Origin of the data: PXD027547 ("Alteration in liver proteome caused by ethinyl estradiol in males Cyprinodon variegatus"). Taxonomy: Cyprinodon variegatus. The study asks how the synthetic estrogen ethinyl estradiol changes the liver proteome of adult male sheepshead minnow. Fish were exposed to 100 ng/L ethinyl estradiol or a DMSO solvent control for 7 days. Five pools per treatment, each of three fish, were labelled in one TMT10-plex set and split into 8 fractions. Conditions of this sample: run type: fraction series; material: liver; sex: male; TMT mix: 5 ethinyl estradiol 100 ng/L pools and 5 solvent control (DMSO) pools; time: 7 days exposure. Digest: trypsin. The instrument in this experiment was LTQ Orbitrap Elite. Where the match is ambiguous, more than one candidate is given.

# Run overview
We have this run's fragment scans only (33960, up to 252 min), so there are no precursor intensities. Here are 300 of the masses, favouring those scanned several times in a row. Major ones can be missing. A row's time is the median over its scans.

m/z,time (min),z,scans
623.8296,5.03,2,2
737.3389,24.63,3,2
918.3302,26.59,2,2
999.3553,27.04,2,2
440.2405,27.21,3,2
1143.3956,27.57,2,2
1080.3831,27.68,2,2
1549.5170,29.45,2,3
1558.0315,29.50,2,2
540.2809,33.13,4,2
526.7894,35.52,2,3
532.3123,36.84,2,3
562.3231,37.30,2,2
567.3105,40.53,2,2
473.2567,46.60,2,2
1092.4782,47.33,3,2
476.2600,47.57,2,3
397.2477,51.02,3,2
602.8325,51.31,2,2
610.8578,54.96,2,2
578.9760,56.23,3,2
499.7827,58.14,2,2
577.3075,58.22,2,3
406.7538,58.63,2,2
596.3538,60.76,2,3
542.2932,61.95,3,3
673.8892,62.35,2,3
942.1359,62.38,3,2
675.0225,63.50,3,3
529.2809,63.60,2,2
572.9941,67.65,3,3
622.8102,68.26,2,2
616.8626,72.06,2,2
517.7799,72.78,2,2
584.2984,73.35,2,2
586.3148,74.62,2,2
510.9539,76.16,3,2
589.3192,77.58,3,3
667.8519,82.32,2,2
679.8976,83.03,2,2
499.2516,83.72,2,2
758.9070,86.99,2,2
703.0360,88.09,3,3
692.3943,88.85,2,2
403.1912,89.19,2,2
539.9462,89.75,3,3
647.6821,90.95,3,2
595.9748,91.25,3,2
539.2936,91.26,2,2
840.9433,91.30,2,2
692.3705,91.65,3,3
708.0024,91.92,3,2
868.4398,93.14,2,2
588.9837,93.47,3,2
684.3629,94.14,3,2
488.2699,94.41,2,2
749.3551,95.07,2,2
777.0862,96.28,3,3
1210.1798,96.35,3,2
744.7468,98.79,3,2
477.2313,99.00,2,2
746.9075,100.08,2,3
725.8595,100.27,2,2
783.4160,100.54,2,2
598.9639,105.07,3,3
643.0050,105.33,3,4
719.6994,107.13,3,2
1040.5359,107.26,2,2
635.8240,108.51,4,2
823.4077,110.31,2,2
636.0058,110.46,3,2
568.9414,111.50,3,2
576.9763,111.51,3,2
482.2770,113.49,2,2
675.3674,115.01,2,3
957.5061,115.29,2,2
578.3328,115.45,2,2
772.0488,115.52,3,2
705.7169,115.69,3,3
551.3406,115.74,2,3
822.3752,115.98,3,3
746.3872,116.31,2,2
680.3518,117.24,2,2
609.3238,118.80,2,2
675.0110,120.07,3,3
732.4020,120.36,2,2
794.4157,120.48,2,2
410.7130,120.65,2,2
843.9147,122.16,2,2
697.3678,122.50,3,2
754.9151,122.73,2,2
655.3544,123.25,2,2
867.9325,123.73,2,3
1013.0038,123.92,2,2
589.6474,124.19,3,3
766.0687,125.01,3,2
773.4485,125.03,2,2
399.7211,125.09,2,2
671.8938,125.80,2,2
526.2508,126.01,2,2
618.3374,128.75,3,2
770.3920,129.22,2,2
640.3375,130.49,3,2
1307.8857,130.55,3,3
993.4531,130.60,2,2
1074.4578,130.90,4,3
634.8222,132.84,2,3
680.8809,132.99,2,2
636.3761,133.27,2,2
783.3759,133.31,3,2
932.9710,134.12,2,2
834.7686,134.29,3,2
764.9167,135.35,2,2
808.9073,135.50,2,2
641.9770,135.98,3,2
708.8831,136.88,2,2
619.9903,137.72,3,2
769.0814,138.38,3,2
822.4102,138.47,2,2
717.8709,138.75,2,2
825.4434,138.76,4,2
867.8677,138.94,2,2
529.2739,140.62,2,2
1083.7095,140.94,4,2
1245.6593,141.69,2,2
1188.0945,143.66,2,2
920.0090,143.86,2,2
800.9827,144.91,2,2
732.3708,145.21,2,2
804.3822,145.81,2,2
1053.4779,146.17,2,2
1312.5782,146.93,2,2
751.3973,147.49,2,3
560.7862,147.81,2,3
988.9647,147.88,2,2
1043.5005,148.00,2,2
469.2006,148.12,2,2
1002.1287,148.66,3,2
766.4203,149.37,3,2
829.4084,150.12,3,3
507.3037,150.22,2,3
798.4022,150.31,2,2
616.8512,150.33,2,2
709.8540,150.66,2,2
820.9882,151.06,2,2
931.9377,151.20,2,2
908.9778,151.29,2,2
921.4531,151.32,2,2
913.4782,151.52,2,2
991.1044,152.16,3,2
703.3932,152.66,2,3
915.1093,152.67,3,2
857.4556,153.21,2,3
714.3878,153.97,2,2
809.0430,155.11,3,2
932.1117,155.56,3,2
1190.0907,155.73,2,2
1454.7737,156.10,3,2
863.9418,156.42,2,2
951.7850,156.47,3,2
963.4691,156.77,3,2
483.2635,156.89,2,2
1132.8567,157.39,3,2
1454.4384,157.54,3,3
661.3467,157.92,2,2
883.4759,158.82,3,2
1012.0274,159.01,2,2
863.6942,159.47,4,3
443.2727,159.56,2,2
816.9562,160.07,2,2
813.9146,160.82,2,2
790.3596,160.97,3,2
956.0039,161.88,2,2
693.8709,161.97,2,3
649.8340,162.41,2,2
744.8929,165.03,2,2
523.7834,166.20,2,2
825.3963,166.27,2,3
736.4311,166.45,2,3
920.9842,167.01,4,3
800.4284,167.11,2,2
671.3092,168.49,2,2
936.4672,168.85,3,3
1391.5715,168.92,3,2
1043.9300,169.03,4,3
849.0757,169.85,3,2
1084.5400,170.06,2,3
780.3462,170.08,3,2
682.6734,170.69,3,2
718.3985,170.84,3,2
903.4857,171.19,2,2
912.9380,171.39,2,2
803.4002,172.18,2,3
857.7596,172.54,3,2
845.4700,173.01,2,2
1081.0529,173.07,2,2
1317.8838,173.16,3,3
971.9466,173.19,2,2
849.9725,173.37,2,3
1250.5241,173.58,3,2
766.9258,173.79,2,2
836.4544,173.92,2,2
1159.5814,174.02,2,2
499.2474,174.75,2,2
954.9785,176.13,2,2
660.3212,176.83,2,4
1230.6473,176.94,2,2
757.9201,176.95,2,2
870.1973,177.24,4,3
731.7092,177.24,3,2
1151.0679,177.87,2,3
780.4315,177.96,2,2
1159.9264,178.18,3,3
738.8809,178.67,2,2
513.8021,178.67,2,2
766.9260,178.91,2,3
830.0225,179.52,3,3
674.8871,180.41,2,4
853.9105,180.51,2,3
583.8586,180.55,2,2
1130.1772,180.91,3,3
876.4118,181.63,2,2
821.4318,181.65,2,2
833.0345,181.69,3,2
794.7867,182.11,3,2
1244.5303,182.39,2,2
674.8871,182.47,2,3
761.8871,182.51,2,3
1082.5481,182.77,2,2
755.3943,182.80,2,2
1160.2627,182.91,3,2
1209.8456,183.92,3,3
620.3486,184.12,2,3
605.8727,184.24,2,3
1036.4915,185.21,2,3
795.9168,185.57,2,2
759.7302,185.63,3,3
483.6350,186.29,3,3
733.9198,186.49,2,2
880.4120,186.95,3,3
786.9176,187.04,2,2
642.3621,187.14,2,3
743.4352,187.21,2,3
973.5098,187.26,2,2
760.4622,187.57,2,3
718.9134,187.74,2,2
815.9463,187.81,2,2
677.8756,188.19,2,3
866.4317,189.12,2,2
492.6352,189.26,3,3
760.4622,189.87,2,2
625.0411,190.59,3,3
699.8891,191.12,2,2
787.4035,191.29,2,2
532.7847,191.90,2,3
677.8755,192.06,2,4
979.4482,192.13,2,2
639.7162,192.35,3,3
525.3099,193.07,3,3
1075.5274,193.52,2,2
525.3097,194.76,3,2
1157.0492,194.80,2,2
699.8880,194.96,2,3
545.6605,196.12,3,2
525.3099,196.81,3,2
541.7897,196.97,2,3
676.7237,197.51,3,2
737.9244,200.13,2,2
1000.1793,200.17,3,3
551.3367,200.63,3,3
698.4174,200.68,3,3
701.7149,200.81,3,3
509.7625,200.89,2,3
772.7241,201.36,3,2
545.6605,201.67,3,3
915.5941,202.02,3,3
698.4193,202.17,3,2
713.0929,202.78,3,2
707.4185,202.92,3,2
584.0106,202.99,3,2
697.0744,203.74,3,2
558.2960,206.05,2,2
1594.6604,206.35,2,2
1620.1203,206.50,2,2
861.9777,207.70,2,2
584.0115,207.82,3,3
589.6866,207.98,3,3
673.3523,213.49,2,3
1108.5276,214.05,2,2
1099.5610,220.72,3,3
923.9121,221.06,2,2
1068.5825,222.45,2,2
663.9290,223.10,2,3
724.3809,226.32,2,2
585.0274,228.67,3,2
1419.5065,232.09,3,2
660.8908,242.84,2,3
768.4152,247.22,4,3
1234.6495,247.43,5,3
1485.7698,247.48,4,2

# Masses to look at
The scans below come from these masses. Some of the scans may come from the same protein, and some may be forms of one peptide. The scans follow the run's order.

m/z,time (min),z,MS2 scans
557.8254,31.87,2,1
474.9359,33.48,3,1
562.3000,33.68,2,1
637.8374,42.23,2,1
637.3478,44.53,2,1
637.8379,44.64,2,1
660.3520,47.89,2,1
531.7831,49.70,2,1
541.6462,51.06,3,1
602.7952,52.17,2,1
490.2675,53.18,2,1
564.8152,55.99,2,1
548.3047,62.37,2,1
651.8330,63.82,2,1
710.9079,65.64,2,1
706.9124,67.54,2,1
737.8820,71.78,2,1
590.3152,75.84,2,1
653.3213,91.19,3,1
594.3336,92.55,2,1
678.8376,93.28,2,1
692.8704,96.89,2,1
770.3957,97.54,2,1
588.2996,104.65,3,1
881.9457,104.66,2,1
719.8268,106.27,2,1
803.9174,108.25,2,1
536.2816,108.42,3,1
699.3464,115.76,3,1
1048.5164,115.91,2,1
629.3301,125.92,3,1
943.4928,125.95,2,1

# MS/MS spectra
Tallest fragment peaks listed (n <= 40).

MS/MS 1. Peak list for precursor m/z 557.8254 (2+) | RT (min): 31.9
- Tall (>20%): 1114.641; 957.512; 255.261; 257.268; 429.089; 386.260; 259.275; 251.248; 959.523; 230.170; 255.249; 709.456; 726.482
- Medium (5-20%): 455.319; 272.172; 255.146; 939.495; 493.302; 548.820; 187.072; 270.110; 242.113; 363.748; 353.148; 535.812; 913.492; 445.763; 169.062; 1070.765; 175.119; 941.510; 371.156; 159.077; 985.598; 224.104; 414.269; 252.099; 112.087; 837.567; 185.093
Plausible peptides: {"EGTTPK(tmt)PR": "confident"}
Source protein: Ribosomal protein L37 (A0A3Q2G6W4)
Assigned peaks: 1114.641 is p; 230.170 is cleaved tag; 709.456 is y4-NH3; 726.482 is y4; 272.172 is y2; 255.146 is y2-NH3; 493.302 is y7^2; 548.820 is p-H2O^2; 187.072 is b2; 270.110 is b3-H2O; 363.748 is y4^2; 169.062 is b2-H2O; 175.119 is y1; 371.156 is b4-H2O; 159.077 is a2; 985.598 is y7; 414.269 is y5^2; 112.087 is R-NH3 immonium

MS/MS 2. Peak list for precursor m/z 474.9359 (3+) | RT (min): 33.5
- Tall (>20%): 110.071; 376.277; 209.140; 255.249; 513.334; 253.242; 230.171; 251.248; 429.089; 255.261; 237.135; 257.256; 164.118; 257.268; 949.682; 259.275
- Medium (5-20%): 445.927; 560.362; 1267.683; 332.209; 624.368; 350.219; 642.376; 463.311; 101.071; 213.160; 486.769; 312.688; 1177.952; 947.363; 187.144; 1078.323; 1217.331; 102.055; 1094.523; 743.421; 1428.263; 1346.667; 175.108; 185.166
Plausible peptides: {"HVITTQTEHK(tmt)": "confident"}
Source protein: Cysteine desulfurase (A0A3Q2CA31)
Assigned peaks: 110.071 is H immonium; 376.277 is y1; 209.140 is a2; 513.334 is y2; 230.171 is cleaved tag; 237.135 is b2; 332.209 is b3-H2O; 624.368 is y3-H2O; 350.219 is b3; 642.376 is y3; 101.071 is Q immonium; 213.160 is internal VI; 486.769 is y6^2; 312.688 is y3-H2O^2; 102.055 is E immonium; 743.421 is y4; 185.166 is internal VI-CO

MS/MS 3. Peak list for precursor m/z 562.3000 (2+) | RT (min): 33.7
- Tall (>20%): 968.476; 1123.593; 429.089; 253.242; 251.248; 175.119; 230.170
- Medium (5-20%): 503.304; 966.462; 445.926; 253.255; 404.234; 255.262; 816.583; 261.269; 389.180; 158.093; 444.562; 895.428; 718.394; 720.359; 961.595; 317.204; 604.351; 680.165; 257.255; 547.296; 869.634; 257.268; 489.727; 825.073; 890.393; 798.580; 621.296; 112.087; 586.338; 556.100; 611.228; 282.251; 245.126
Plausible peptides: {"(tmt)-SSVTNSGSR": "confident"}
Source protein: VIT domain-containing protein (A0A3Q2DEC4)
Assigned peaks: 1123.593 is p; 175.119 is y1; 230.170 is cleaved tag; 503.304 is b3; 404.234 is b2; 389.180 is y4-NH3; 158.093 is y1-NH3; 718.394 is b5; 720.359 is y7; 317.204 is b1; 604.351 is b4; 621.296 is y6; 112.087 is R-NH3 immonium; 586.338 is b4-H2O; 245.126 is y2-NH3

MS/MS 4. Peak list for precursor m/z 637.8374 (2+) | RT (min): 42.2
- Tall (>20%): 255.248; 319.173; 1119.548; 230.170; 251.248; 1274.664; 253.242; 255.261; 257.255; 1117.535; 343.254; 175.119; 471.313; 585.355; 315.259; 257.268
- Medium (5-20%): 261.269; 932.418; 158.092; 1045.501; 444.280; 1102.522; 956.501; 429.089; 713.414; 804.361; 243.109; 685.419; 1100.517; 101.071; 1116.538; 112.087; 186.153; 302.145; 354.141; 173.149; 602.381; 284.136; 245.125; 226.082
Plausible peptides: {"(tmt)-LQNQQN(deam)GSR": "confident"}
Source protein: Mitochondrial glutamate carrier 1 (A0A3Q2CF16)
Assigned peaks: 319.173 is y3; 230.170 is cleaved tag; 1274.664 is p; 343.254 is b1; 175.119 is y1; 471.313 is b2; 585.355 is b3; 315.259 is a1; 932.418 is y8; 158.092 is y1-NH3; 956.501 is b6; 713.414 is b4; 804.361 is y7; 685.419 is a4; 101.071 is Q immonium; 112.087 is R-NH3 immonium; 302.145 is y3-NH3; 245.125 is y2-NH3

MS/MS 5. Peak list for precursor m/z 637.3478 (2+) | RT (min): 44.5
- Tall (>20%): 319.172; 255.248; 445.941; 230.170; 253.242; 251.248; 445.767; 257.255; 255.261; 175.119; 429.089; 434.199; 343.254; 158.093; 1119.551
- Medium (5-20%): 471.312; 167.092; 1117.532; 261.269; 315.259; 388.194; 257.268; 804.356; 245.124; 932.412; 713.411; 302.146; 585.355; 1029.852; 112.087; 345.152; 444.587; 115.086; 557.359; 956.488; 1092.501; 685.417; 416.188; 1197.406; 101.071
Compared with scan 4, the neutral mass is about 0.98 Da lighter. Recurring here: that scan's b1, b2, b3, b4, y1 and y3.
Plausible peptides: {"(tmt)-LQNQQNGSR": "likely"}
Source protein: Mitochondrial glutamate carrier 1 (A0A3Q2CF16), if the peptide is right
Assigned peaks: 319.172 is y3; 230.170 is cleaved tag; 175.119 is y1; 343.254 is b1; 158.093 is y1-NH3; 471.312 is b2; 315.259 is a1; 245.124 is y2-NH3; 713.411 is b4; 302.146 is y3-NH3; 585.355 is b3; 112.087 is R-NH3 immonium; 557.359 is a3; 685.417 is a4; 416.188 is y4-NH3; 101.071 is Q immonium

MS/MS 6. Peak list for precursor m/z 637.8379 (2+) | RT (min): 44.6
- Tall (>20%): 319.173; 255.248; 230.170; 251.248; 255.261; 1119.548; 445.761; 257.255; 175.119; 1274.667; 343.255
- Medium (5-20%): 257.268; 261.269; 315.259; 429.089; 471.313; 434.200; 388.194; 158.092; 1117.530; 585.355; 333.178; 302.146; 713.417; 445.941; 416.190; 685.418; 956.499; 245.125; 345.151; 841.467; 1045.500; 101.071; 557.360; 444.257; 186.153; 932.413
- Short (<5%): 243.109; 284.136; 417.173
The same precursor as scan 4, but 2 min later. The peaks in common include that scan's b1, b2, b3, b4, b6, y1, y3 and y8.
Plausible peptides: {"(tmt)-LQNQQN(deam)GSR": "confident"}
Source protein: Mitochondrial glutamate carrier 1 (A0A3Q2CF16)
Assigned peaks: 319.173 is y3; 230.170 is cleaved tag; 175.119 is y1; 1274.667 is p; 343.255 is b1; 315.259 is a1; 471.313 is b2; 434.200 is y4; 158.092 is y1-NH3; 585.355 is b3; 302.146 is y3-NH3; 713.417 is b4; 416.190 is y4-H2O; 685.418 is a4; 956.499 is b6; 245.125 is y2-NH3; 841.467 is b5; 101.071 is Q immonium; 557.360 is a3; 932.413 is y8; 417.173 is y4-NH3

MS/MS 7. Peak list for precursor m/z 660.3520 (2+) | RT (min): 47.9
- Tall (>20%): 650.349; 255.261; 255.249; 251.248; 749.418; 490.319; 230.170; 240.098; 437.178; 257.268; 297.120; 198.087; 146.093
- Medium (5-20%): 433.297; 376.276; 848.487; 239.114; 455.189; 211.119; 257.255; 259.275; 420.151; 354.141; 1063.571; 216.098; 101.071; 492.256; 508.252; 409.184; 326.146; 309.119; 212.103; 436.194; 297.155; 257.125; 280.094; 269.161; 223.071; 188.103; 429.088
Plausible peptides: {"QQGGTVVC(cam)GGK(tmt)": "confident"}
Source protein: Alpha-aminoadipic semialdehyde dehydrogenase (A0A3Q2CLA6)
Assigned peaks: 650.349 is y4; 749.418 is y5; 490.319 is y3; 230.170 is cleaved tag; 240.098 is b2-NH3; 297.120 is b3-NH3; 198.087 is internal GGT-H2O; 433.297 is y2; 376.276 is y1; 848.487 is y6; 239.114 is b2-H2O; 455.189 is b5-NH3; 354.141 is b4-NH3; 1063.571 is y9; 216.098 is internal GGT; 101.071 is a1; 257.125 is b2

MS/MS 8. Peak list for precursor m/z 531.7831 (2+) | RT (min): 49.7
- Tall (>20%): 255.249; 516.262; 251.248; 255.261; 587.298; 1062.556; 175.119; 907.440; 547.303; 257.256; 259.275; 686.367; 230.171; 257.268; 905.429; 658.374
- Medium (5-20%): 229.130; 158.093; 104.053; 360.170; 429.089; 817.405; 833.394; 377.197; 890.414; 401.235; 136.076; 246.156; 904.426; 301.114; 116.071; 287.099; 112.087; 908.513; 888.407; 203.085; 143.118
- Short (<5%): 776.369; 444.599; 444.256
Plausible peptides: {"(tmt)-GNDAVMAR": "confident"}
Source protein: aconitate hydratase (A0A3Q2DEW0)
Assigned peaks: 516.262 is b3; 587.298 is b4; 1062.556 is p; 175.119 is y1; 547.303 is y5; 686.367 is b5; 230.171 is cleaved tag; 658.374 is a5; 229.130 is y2-NH3; 158.093 is y1-NH3; 104.053 is M immonium; 360.170 is y3-NH3; 817.405 is b6; 377.197 is y3; 401.235 is b2; 246.156 is y2; 301.114 is internal NDA; 112.087 is R-NH3 immonium; 776.369 is y7

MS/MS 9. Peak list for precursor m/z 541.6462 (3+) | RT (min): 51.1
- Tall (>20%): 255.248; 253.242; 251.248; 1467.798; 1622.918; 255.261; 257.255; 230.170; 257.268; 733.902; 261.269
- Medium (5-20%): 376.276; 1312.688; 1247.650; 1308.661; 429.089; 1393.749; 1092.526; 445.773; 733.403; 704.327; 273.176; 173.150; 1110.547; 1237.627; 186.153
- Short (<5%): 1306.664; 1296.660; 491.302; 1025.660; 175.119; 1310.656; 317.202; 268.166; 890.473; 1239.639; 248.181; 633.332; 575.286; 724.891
Plausible peptides: {"(tmt)-SEEEAK(tmt)DK(tmt)": "probable"}
Source protein: Valine--tRNA ligase (A0A3Q2DI65)
Assigned peaks: 1622.918 is p; 230.170 is cleaved tag; 376.276 is y1; 1247.650 is b7; 704.327 is b4; 491.302 is y2; 317.202 is b1; 575.286 is b3

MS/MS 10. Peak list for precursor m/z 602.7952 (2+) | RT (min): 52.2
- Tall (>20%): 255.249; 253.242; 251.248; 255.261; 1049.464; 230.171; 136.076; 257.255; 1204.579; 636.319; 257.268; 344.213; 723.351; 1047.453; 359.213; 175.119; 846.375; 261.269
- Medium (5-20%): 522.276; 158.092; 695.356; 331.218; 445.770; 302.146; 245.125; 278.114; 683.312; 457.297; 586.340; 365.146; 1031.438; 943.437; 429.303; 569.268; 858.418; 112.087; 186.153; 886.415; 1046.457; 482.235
Plausible peptides: {"(tmt)-EYNSYGSR": "confident"}
Source protein: aconitate hydratase (A0A3Q2DEW0)
Assigned peaks: 230.171 is cleaved tag; 136.076 is Y immonium; 1204.579 is p; 636.319 is b3; 723.351 is b4; 359.213 is b1; 175.119 is y1; 846.375 is y7; 522.276 is b2; 158.092 is y1-NH3; 695.356 is a4; 331.218 is a1; 302.146 is y3-NH3; 245.125 is y2-NH3; 683.312 is y6; 365.146 is internal YNS; 943.437 is b6; 569.268 is y5; 858.418 is a5; 112.087 is R-NH3 immonium; 886.415 is b5; 482.235 is y4

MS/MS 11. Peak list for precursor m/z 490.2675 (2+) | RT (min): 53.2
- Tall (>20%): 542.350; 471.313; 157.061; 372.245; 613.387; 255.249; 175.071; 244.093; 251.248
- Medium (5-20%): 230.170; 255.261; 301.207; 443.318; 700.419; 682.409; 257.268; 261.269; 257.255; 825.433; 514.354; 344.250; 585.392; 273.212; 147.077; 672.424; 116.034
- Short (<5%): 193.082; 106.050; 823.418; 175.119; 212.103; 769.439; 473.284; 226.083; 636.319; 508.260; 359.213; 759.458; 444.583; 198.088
Plausible peptides: {"(tmt)-AAVAASSSS": "confident"}
Source protein: Ribosomal protein L37 (A0A3Q2G6W4)
Assigned peaks: 542.350 is b4; 471.313 is b3; 372.245 is b2; 613.387 is b5; 175.071 is y2-H2O; 230.170 is cleaved tag; 301.207 is b1; 443.318 is a3; 700.419 is b6; 682.409 is b6-H2O; 514.354 is a4; 344.250 is a2; 585.392 is a5; 273.212 is a1; 672.424 is a6; 193.082 is y2; 106.050 is y1; 769.439 is b7-H2O

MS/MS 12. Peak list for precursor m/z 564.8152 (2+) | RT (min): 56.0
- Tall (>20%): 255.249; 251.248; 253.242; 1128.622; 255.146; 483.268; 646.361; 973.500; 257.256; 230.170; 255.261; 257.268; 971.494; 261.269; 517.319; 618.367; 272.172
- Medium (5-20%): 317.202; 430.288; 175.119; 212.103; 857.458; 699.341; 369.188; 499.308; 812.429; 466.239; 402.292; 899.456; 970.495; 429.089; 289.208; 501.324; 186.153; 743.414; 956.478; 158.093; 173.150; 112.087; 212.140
Plausible peptides: {"(tmt)-SISEPNPR": "confident"}
Source protein: Valine--tRNA ligase (A0A3Q2DI65)
Assigned peaks: 1128.622 is p; 255.146 is y2-NH3; 483.268 is y4; 646.361 is b4; 230.170 is cleaved tag; 517.319 is b3; 618.367 is a4; 272.172 is y2; 317.202 is b1; 430.288 is b2; 175.119 is y1; 857.458 is b6; 699.341 is y6; 369.188 is y3-NH3; 499.308 is b3-H2O; 812.429 is y7; 466.239 is y4-NH3; 402.292 is a2; 289.208 is a1; 743.414 is b5; 158.093 is y1-NH3; 112.087 is R-NH3 immonium

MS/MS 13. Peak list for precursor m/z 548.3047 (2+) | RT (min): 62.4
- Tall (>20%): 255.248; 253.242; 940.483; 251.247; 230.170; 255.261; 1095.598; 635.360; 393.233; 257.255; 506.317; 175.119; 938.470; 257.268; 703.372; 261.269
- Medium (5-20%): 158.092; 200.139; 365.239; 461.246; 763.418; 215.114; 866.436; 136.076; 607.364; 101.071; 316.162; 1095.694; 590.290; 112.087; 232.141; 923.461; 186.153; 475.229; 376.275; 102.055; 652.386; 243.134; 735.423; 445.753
Plausible peptides: {"(tmt)-YLEQTGR": "confident"}
Source protein: aconitate hydratase (A0A3Q2DEW0)
Assigned peaks: 230.170 is cleaved tag; 1095.598 is p; 635.360 is b3; 393.233 is b1; 506.317 is b2; 175.119 is y1; 703.372 is y6; 158.092 is y1-NH3; 365.239 is a1; 461.246 is y4; 763.418 is b4; 215.114 is y2-NH3; 136.076 is Y immonium; 607.364 is a3; 101.071 is Q immonium; 316.162 is y3-NH3; 590.290 is y5; 112.087 is R-NH3 immonium; 232.141 is y2; 102.055 is E immonium; 735.423 is a4

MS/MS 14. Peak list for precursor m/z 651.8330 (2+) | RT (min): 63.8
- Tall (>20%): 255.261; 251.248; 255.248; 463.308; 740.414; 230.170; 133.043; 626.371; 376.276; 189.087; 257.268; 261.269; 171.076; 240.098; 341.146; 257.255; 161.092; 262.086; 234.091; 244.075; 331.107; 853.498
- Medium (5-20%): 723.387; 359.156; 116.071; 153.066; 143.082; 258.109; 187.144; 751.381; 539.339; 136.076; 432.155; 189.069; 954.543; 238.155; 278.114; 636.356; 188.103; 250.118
Plausible peptides: {"STC(cam)TINYSK(tmt)": "confident"}
Source protein: Alpha-aminoadipic semialdehyde dehydrogenase (A0A3Q2CLA6)
Assigned peaks: 463.308 is y2; 740.414 is y4; 230.170 is cleaved tag; 133.043 is C(cam) immonium; 626.371 is y3; 376.276 is y1; 189.087 is b2; 171.076 is b2-H2O; 161.092 is a2; 331.107 is b3-H2O; 853.498 is y5; 723.387 is y4-NH3; 136.076 is Y immonium; 432.155 is b4-H2O; 954.543 is y6

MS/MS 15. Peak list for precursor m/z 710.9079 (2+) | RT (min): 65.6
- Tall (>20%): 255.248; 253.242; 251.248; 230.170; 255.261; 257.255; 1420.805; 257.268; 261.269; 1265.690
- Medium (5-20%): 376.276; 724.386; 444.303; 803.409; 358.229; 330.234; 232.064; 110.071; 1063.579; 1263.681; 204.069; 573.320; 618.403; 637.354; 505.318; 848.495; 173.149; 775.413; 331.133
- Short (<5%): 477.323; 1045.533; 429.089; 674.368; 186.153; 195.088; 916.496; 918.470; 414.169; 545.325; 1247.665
Plausible peptides: {"(tmt)-QSQTELEK(tmt)": "confident"}
Source protein: Valine--tRNA ligase (A0A3Q2DI65)
Assigned peaks: 230.170 is cleaved tag; 1420.805 is p; 376.276 is y1; 803.409 is b5; 358.229 is b1; 330.234 is a1; 1063.579 is y7; 573.320 is b3; 618.403 is y3; 505.318 is y2; 848.495 is y5; 775.413 is a5; 1045.533 is b7; 674.368 is b4; 916.496 is b6; 545.325 is a3

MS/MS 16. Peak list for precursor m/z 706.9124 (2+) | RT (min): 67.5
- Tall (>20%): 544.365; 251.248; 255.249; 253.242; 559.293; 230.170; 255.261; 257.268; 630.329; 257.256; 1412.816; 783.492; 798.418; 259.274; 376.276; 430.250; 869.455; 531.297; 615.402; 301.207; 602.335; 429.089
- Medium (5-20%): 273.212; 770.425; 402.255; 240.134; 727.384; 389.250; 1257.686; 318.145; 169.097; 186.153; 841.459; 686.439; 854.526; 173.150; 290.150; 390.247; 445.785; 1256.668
Plausible peptides: {"(tmt)-AEEAPAAPAK(tmt)": "confident"}
Source protein: H15 domain-containing protein (A0A3Q2DWY9)
Assigned peaks: 544.365 is y3; 559.293 is b3; 230.170 is cleaved tag; 630.329 is b4; 1412.816 is p; 783.492 is y6; 798.418 is b6; 376.276 is y1; 430.250 is b2; 869.455 is b7; 531.297 is a3; 615.402 is y4; 301.207 is b1; 602.335 is a4; 273.212 is a1; 770.425 is a6; 402.255 is a2; 240.134 is internal APA; 727.384 is b5; 169.097 is internal AP; 841.459 is a7; 686.439 is y5; 854.526 is y7

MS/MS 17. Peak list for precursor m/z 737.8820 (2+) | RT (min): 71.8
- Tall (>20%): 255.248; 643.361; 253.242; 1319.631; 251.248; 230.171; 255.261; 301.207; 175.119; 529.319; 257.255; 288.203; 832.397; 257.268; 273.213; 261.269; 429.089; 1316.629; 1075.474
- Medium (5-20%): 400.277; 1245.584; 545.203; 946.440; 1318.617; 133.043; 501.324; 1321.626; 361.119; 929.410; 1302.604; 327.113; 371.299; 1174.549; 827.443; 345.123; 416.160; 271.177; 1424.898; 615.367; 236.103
Plausible peptides: {"(tmt)-AVENPSC(cam)AEIR": "confident"}
Source protein: Signal recognition particle 19 kDa protein (A0A3Q2EBI7)
Assigned peaks: 643.361 is b4; 230.171 is cleaved tag; 301.207 is b1; 175.119 is y1; 529.319 is b3; 288.203 is y2; 832.397 is y7; 273.213 is a1; 1075.474 is y9; 400.277 is b2; 545.203 is internal PSC(cam)AE; 946.440 is y8; 133.043 is C(cam) immonium; 501.324 is a3; 361.119 is internal C(cam)AE; 929.410 is y8-NH3; 327.113 is internal PSC(cam)-H2O; 1174.549 is y10; 827.443 is b6; 345.123 is internal PSC(cam); 416.160 is internal PSC(cam)A; 271.177 is y2-NH3; 615.367 is a4

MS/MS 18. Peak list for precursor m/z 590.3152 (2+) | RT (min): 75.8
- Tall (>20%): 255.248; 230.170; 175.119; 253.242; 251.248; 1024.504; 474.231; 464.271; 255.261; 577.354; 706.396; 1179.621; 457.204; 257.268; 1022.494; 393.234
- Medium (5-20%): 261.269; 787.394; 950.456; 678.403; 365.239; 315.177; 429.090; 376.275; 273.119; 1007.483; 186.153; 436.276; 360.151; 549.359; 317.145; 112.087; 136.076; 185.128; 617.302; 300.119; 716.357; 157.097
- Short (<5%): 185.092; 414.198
Plausible peptides: {"(tmt)-YALEPSDR": "confident"}
Source protein: Valine--tRNA ligase (A0A3Q2DI65)
Assigned peaks: 230.170 is cleaved tag; 175.119 is y1; 474.231 is y4; 464.271 is b2; 577.354 is b3; 706.396 is b4; 1179.621 is p; 457.204 is y4-NH3; 393.234 is b1; 787.394 is y7; 678.403 is a4; 365.239 is a1; 273.119 is y2-NH3; 436.276 is a2; 360.151 is y3-NH3; 549.359 is a3; 112.087 is R-NH3 immonium; 136.076 is Y immonium; 300.119 is internal PSD; 716.357 is y6

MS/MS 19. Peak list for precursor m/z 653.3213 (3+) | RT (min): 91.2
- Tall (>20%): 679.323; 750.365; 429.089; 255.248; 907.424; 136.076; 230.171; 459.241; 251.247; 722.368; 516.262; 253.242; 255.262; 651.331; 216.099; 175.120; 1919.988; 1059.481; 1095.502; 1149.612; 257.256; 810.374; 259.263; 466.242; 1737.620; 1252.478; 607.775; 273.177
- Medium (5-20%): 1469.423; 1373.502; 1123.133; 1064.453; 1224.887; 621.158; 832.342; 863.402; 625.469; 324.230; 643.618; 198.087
Plausible peptides: {"(tmt)-NN(deam)GYAISTPTNEQYR": "probable", "(tmt)-N(deam)NGYAISTPTNEQYR": "unlikely"}
Source protein: 2-oxoisovalerate dehydrogenase subunit alpha (A0A3Q2FDY7)
Assigned peaks under the best match: 679.323 is b4; 750.365 is b5; 907.424 is y7; 136.076 is Y immonium; 230.171 is cleaved tag; 459.241 is b2; 722.368 is a5; 516.262 is b3; 651.331 is a4; 175.120 is y1; 1095.502 is y9; 810.374 is y6; 466.242 is y3

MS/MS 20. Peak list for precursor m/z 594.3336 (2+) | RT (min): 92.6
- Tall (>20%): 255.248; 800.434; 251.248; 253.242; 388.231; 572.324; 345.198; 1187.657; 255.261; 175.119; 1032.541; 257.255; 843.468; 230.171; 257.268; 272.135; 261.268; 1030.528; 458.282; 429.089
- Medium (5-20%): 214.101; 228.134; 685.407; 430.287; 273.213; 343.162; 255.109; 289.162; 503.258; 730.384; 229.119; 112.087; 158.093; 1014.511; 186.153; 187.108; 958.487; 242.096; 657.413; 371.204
Plausible peptides: {"(tmt)-DINLDVNR": "confident"}
Source protein: Valine--tRNA ligase (A0A3Q2DI65)
Assigned peaks: 800.434 is b5; 388.231 is y3; 572.324 is b3; 345.198 is b1; 1187.657 is p; 175.119 is y1; 843.468 is y7; 230.171 is cleaved tag; 272.135 is y2-NH3; 458.282 is b2; 228.134 is internal IN; 685.407 is b4; 430.287 is a2; 343.162 is internal NLD; 289.162 is y2; 503.258 is y4; 730.384 is y6; 229.119 is internal LD; 112.087 is R-NH3 immonium; 158.093 is y1-NH3; 657.413 is a4; 371.204 is y3-NH3

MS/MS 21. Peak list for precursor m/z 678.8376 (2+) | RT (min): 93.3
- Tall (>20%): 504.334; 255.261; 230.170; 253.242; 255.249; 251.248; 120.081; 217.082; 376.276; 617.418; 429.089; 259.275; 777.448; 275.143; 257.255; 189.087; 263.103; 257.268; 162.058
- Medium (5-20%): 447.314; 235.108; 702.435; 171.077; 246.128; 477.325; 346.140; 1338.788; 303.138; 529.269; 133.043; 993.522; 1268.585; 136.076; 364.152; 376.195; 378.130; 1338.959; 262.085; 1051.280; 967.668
Plausible peptides: {"TDFDTC(cam)LGAK(tmt)": "confident"}
Source protein: aconitate hydratase (A0A3Q2DEW0)
Assigned peaks: 504.334 is y3; 230.170 is cleaved tag; 120.081 is F immonium; 217.082 is b2; 376.276 is y1; 617.418 is y4; 777.448 is y5; 189.087 is a2; 447.314 is y2; 346.140 is b3-H2O; 133.043 is C(cam) immonium; 993.522 is y7; 364.152 is b3; 378.130 is internal DFD

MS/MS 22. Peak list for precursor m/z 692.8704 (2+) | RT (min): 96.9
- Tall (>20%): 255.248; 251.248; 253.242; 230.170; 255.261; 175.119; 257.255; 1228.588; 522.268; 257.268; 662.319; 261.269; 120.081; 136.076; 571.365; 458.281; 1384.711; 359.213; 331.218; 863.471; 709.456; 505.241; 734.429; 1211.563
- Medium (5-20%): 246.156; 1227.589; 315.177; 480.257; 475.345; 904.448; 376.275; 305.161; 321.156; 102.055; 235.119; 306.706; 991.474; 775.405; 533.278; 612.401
Plausible peptides: {"(tmt)-EVLYEPSYR": "confident"}
Source protein: UDP-glucuronosyltransferase (A0A3Q2CT30)
Assigned peaks: 230.170 is cleaved tag; 175.119 is y1; 522.268 is y4; 136.076 is Y immonium; 571.365 is b3; 458.281 is b2; 359.213 is b1; 331.218 is a1; 863.471 is b5; 505.241 is y4-NH3; 734.429 is b4; 321.156 is y2-NH3; 102.055 is E immonium
Looks chimeric with: (tmt)-SSEEIESAFR [z=2] - 480.257 is y4; 533.278 is b3; 662.319 is b4; 775.405 is b5; 904.448 is b6; 991.474 is b7

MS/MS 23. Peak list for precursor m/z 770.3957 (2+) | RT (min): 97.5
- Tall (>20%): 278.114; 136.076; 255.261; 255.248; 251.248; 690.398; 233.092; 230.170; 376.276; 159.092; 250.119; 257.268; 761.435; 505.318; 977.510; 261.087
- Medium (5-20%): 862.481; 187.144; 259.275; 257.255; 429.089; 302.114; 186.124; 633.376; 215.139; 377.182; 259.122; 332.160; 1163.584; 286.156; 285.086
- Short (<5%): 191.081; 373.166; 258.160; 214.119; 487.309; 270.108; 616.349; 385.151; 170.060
Plausible peptides: {"YNVWDTAGQEK(tmt)": "probable"}
Source protein: GTP-binding nuclear protein Ran (A0A3Q2DE94)
Assigned peaks: 278.114 is b2; 136.076 is Y immonium; 690.398 is y4; 230.170 is cleaved tag; 376.276 is y1; 159.092 is W immonium; 250.119 is a2; 761.435 is y5; 505.318 is y2; 977.510 is y7; 261.087 is b2-NH3; 862.481 is y6; 302.114 is internal WD; 186.124 is internal NV-CO; 633.376 is y3; 377.182 is b3; 1163.584 is y8; 286.156 is internal VW; 258.160 is internal VW-CO; 214.119 is internal NV; 487.309 is y2-H2O; 616.349 is y3-NH3

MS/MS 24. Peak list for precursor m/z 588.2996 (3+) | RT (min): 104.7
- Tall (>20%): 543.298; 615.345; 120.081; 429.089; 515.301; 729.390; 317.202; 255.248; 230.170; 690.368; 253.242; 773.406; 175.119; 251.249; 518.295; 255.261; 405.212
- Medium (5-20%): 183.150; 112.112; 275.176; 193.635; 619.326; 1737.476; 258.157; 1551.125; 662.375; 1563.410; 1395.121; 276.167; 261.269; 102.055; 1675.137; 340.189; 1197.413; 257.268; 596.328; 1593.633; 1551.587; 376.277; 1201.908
Plausible peptides: {"(tmt)-SPEFTNENPLETR": "confident"}
Source protein: Sodium/potassium-transporting ATPase subunit alpha (A0A3Q2FU86)
Assigned peaks: 543.298 is b3; 615.345 is y5; 120.081 is F immonium; 515.301 is a3; 729.390 is y6; 317.202 is b1; 230.170 is cleaved tag; 690.368 is b4; 773.406 is b5-H2O; 175.119 is y1; 518.295 is y4; 405.212 is y3; 258.157 is y2-H2O; 662.375 is a4; 276.167 is y2; 102.055 is E immonium; 340.189 is internal PLE

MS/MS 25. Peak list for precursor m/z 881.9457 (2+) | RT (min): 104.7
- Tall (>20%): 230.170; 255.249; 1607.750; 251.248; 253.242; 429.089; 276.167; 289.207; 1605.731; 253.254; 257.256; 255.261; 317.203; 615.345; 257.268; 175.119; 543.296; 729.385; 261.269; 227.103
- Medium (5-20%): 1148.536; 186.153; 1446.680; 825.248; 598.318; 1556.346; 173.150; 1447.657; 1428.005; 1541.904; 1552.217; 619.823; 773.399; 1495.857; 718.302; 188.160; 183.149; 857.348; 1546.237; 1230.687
Same neutral mass as scan 24, in a different charge state and at about the same time. Shared peaks include scan 24's b1, b3, y1, y2, y5 and y6.
Plausible peptides: {"(tmt)-SPEFTNENPLETR": "confident"}
Source protein: Sodium/potassium-transporting ATPase subunit alpha (A0A3Q2FU86)
Assigned peaks: 230.170 is cleaved tag; 276.167 is y2; 289.207 is a1; 317.203 is b1; 615.345 is y5; 175.119 is y1; 543.296 is b3; 729.385 is y6; 1148.536 is b8; 1446.680 is y12; 598.318 is y5-NH3; 773.399 is b5-H2O; 718.302 is internal PEFTNE

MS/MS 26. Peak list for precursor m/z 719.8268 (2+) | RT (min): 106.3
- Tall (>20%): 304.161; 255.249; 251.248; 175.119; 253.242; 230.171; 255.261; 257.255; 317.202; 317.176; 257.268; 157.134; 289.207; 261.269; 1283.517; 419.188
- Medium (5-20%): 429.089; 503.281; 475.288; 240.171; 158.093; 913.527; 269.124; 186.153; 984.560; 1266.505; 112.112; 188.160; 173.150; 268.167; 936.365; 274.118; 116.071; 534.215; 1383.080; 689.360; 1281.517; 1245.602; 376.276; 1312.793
Plausible peptides: {"(tmt)-SWWSEDDER": "confident"}
Source protein: 2-oxoisovalerate dehydrogenase subunit alpha (A0A3Q2FDY7)
Assigned peaks: 304.161 is y2; 175.119 is y1; 230.171 is cleaved tag; 317.202 is b1; 289.207 is a1; 419.188 is y3; 503.281 is b2; 475.288 is a2; 158.093 is y1-NH3; 936.365 is y7; 534.215 is y4; 689.360 is b3

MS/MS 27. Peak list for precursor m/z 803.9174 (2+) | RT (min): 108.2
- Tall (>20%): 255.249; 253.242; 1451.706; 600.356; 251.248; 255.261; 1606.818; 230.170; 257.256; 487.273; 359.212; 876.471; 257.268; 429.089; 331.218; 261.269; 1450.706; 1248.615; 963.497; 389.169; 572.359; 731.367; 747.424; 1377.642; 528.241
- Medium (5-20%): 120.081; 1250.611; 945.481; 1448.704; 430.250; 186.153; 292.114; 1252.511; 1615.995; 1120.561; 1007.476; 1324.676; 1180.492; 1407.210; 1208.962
Plausible peptides: {"(tmt)-EAGIFESVRPSGE": "confident"}
Source protein: Cytochrome c oxidase subunit 6C (A0A3Q2DUV9)
Assigned peaks: 600.356 is b4; 1606.818 is p; 230.170 is cleaved tag; 487.273 is b3; 359.212 is b1; 876.471 is b6; 331.218 is a1; 1248.615 is y12; 963.497 is b7; 389.169 is y4; 572.359 is a4; 731.367 is y7; 747.424 is b5; 528.241 is y5-NH3; 120.081 is F immonium; 945.481 is b7-H2O; 430.250 is b2; 292.114 is y3; 1120.561 is y10; 1007.476 is y9

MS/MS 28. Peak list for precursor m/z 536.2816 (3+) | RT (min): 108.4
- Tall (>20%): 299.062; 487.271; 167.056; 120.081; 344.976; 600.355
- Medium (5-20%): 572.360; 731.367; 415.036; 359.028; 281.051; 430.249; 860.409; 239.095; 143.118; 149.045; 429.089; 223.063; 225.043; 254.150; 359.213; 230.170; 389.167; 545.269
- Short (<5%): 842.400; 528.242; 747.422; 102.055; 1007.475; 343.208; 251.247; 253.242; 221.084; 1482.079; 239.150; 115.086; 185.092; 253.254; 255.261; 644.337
Same neutral mass as scan 27, at another charge and at about the same time. Shared peaks include scan 27's b1, b2, b3, b4, b5, y4, y7 and y9.
Plausible peptides: {"(tmt)-EAGIFESVRPSGE": "confident"}
Source protein: Cytochrome c oxidase subunit 6C (A0A3Q2DUV9)
Assigned peaks: 487.271 is b3; 120.081 is F immonium; 600.355 is b4; 572.360 is a4; 731.367 is y7; 430.249 is b2; 860.409 is y8; 359.213 is b1; 230.170 is cleaved tag; 389.167 is y4; 545.269 is y5; 842.400 is y8-H2O; 528.242 is y5-NH3; 747.422 is b5; 102.055 is E immonium; 1007.475 is y9; 343.208 is internal SVR; 644.337 is y6

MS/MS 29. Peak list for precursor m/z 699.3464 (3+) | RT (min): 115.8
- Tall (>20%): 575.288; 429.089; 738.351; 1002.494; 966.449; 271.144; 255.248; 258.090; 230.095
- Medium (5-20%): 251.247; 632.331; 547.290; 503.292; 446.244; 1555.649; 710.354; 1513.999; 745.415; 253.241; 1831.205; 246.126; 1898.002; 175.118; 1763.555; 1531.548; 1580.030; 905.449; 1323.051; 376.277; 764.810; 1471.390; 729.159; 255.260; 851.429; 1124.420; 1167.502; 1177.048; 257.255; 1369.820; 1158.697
Plausible peptides: {"(tmt)-TDEYLDQPC(cam)IETINR": "confident"}
Source protein: Rab GDP dissociation inhibitor (A0A3Q2CAZ5)
Assigned peaks: 575.288 is b3; 738.351 is b4; 1002.494 is y8; 966.449 is b6; 258.090 is internal PC(cam); 230.095 is internal PC(cam)-CO; 632.331 is y5; 547.290 is a3; 503.292 is y4; 446.244 is b2; 710.354 is a4; 745.415 is y6; 175.118 is y1; 905.449 is y7; 851.429 is b5

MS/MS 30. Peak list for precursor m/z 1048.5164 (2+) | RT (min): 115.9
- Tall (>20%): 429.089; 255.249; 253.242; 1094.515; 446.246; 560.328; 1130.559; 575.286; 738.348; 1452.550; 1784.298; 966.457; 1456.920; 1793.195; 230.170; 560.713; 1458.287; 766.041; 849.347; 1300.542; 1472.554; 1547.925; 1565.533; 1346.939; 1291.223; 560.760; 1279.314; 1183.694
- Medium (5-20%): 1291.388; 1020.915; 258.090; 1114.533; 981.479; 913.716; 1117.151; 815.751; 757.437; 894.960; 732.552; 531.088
The same neutral mass as scan 29, in a different charge state and at about the same time. Recurring here: that scan's b2, b3, b4 and b6.
Plausible peptides: {"(tmt)-TDEYLDQPC(cam)IETINR": "probable"}
Source protein: Rab GDP dissociation inhibitor (A0A3Q2CAZ5)
Assigned peaks: 1094.515 is b7; 446.246 is b2; 1130.559 is y9; 575.286 is b3; 738.348 is b4; 966.457 is b6; 230.170 is cleaved tag

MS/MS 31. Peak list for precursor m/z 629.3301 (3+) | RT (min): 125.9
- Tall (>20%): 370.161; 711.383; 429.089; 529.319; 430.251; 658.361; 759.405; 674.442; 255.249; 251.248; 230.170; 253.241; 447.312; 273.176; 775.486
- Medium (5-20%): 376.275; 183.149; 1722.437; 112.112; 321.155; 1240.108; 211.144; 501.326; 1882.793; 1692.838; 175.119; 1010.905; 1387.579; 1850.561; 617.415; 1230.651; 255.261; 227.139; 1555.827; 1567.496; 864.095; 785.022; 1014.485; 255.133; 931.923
Plausible peptides: {"(tmt)-EAVETITSDPLYYR": "confident"}
Source protein: Pyruvate kinase (A0A3Q2CNI3)
Assigned peaks: 711.383 is y5; 529.319 is b3; 430.251 is b2; 658.361 is b4; 759.405 is b5; 230.170 is cleaved tag; 321.155 is y2-NH3; 501.326 is a3; 175.119 is y1; 1014.485 is y8

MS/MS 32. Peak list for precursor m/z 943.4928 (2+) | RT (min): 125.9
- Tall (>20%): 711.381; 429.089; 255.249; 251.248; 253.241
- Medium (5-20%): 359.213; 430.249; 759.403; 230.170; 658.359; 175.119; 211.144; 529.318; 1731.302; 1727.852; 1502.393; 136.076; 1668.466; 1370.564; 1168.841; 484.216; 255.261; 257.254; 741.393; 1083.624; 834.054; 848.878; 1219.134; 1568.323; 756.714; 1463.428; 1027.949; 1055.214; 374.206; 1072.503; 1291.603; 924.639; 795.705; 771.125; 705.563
The same neutral mass as scan 31, in a different charge state and at about the same time. Shared peaks include scan 31's b2, b3, b4, b5, y1 and y5.
Plausible peptides: {"(tmt)-EAVETITSDPLYYR": "confident"}
Source protein: Pyruvate kinase (A0A3Q2CNI3)
Assigned peaks: 711.381 is y5; 359.213 is b1; 430.249 is b2; 759.403 is b5; 230.170 is cleaved tag; 658.359 is b4; 175.119 is y1; 529.318 is b3; 136.076 is Y immonium; 484.216 is y3-NH3; 741.393 is b5-H2O; 374.206 is internal PLY

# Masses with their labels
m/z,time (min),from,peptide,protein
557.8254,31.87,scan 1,EGTTPK(tmt)PR,Ribosomal protein L37 (A0A3Q2G6W4)
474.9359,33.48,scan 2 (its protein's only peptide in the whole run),HVITTQTEHK(tmt),Cysteine desulfurase (A0A3Q2CA31) (rests on one peptide)
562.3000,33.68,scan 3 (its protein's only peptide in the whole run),(tmt)-SSVTNSGSR,VIT domain-containing protein (A0A3Q2DEC4) (rests on one peptide)
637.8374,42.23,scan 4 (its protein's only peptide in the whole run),(tmt)-LQNQQN(deam)GSR,Mitochondrial glutamate carrier 1 (A0A3Q2CF16) (rests on one peptide)
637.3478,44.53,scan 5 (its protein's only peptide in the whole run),(tmt)-LQNQQNGSR (uncertain),"Mitochondrial glutamate carrier 1 (A0A3Q2CF16), if the peptide is right (rests on one peptide)"
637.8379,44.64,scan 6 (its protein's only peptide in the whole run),(tmt)-LQNQQN(deam)GSR,Mitochondrial glutamate carrier 1 (A0A3Q2CF16) (rests on one peptide)
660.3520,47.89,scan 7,QQGGTVVC(cam)GGK(tmt),Alpha-aminoadipic semialdehyde dehydrogenase (A0A3Q2CLA6)
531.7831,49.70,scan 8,(tmt)-GNDAVMAR,aconitate hydratase (A0A3Q2DEW0)
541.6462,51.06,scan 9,(tmt)-SEEEAK(tmt)DK(tmt),Valine--tRNA ligase (A0A3Q2DI65)
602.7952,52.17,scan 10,(tmt)-EYNSYGSR,aconitate hydratase (A0A3Q2DEW0)
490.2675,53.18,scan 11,(tmt)-AAVAASSSS,Ribosomal protein L37 (A0A3Q2G6W4)
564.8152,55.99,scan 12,(tmt)-SISEPNPR,Valine--tRNA ligase (A0A3Q2DI65)
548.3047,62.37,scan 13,(tmt)-YLEQTGR,aconitate hydratase (A0A3Q2DEW0)
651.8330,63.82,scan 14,STC(cam)TINYSK(tmt),Alpha-aminoadipic semialdehyde dehydrogenase (A0A3Q2CLA6)
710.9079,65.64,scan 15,(tmt)-QSQTELEK(tmt),Valine--tRNA ligase (A0A3Q2DI65)
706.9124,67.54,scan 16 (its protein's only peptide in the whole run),(tmt)-AEEAPAAPAK(tmt),H15 domain-containing protein (A0A3Q2DWY9) (rests on one peptide)
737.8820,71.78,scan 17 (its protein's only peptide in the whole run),(tmt)-AVENPSC(cam)AEIR,Signal recognition particle 19 kDa protein (A0A3Q2EBI7) (rests on one peptide)
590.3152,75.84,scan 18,(tmt)-YALEPSDR,Valine--tRNA ligase (A0A3Q2DI65)
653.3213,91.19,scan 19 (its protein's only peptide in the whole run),(tmt)-NN(deam)GYAISTPTNEQYR (site uncertain),2-oxoisovalerate dehydrogenase subunit alpha (A0A3Q2FDY7) (rests on one peptide)
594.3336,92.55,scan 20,(tmt)-DINLDVNR,Valine--tRNA ligase (A0A3Q2DI65)
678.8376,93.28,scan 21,TDFDTC(cam)LGAK(tmt),aconitate hydratase (A0A3Q2DEW0)
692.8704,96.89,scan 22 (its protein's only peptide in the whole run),(tmt)-EVLYEPSYR,UDP-glucuronosyltransferase (A0A3Q2CT30) (rests on one peptide)
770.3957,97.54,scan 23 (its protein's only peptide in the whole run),YNVWDTAGQEK(tmt),GTP-binding nuclear protein Ran (A0A3Q2DE94) (rests on one peptide)
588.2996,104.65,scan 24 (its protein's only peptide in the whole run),(tmt)-SPEFTNENPLETR,Sodium/potassium-transporting ATPase subunit alpha (A0A3Q2FU86) (rests on one peptide)
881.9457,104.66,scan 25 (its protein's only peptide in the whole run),(tmt)-SPEFTNENPLETR,Sodium/potassium-transporting ATPase subunit alpha (A0A3Q2FU86) (rests on one peptide)
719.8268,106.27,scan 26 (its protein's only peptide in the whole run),(tmt)-SWWSEDDER,2-oxoisovalerate dehydrogenase subunit alpha (A0A3Q2FDY7) (rests on one peptide)
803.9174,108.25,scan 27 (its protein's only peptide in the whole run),(tmt)-EAGIFESVRPSGE,Cytochrome c oxidase subunit 6C (A0A3Q2DUV9) (rests on one peptide)
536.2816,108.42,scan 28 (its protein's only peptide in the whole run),(tmt)-EAGIFESVRPSGE,Cytochrome c oxidase subunit 6C (A0A3Q2DUV9) (rests on one peptide)
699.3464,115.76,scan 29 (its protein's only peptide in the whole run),(tmt)-TDEYLDQPC(cam)IETINR,Rab GDP dissociation inhibitor (A0A3Q2CAZ5) (rests on one peptide)
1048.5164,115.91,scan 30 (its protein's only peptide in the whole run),(tmt)-TDEYLDQPC(cam)IETINR,Rab GDP dissociation inhibitor (A0A3Q2CAZ5) (rests on one peptide)
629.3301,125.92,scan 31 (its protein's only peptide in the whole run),(tmt)-EAVETITSDPLYYR,Pyruvate kinase (A0A3Q2CNI3) (rests on one peptide)
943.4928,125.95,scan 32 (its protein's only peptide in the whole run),(tmt)-EAVETITSDPLYYR,Pyruvate kinase (A0A3Q2CNI3) (rests on one peptide)

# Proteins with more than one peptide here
- Scans 1 and 11: 2 peptides of Ribosomal protein L37 (A0A3Q2G6W4). These scans cover residues 80-87 and 89-97 of its 97 residues.
- Scans 7 and 14: 2 peptides of Alpha-aminoadipic semialdehyde dehydrogenase (A0A3Q2CLA6). These scans cover residues 393-403 and 523-531 of its 542 residues.
- Scans 8, 10, 13 and 21: 4 peptides of aconitate hydratase (A0A3Q2DEW0). These scans cover residues 323-329, 391-400, 672-679 and 681-688 of its 857 residues.
- Scans 9, 12, 15, 18 and 20: 5 peptides of Valine--tRNA ligase (A0A3Q2DI65). These scans cover residues 167-174, 335-342, 765-772, 941-948 and 1257-1264 of its 1276 residues.
- Scans 19 and 26: 2 peptides of 2-oxoisovalerate dehydrogenase subunit alpha (A0A3Q2FDY7). These scans cover residues 228-242 and 334-342 of its 407 residues.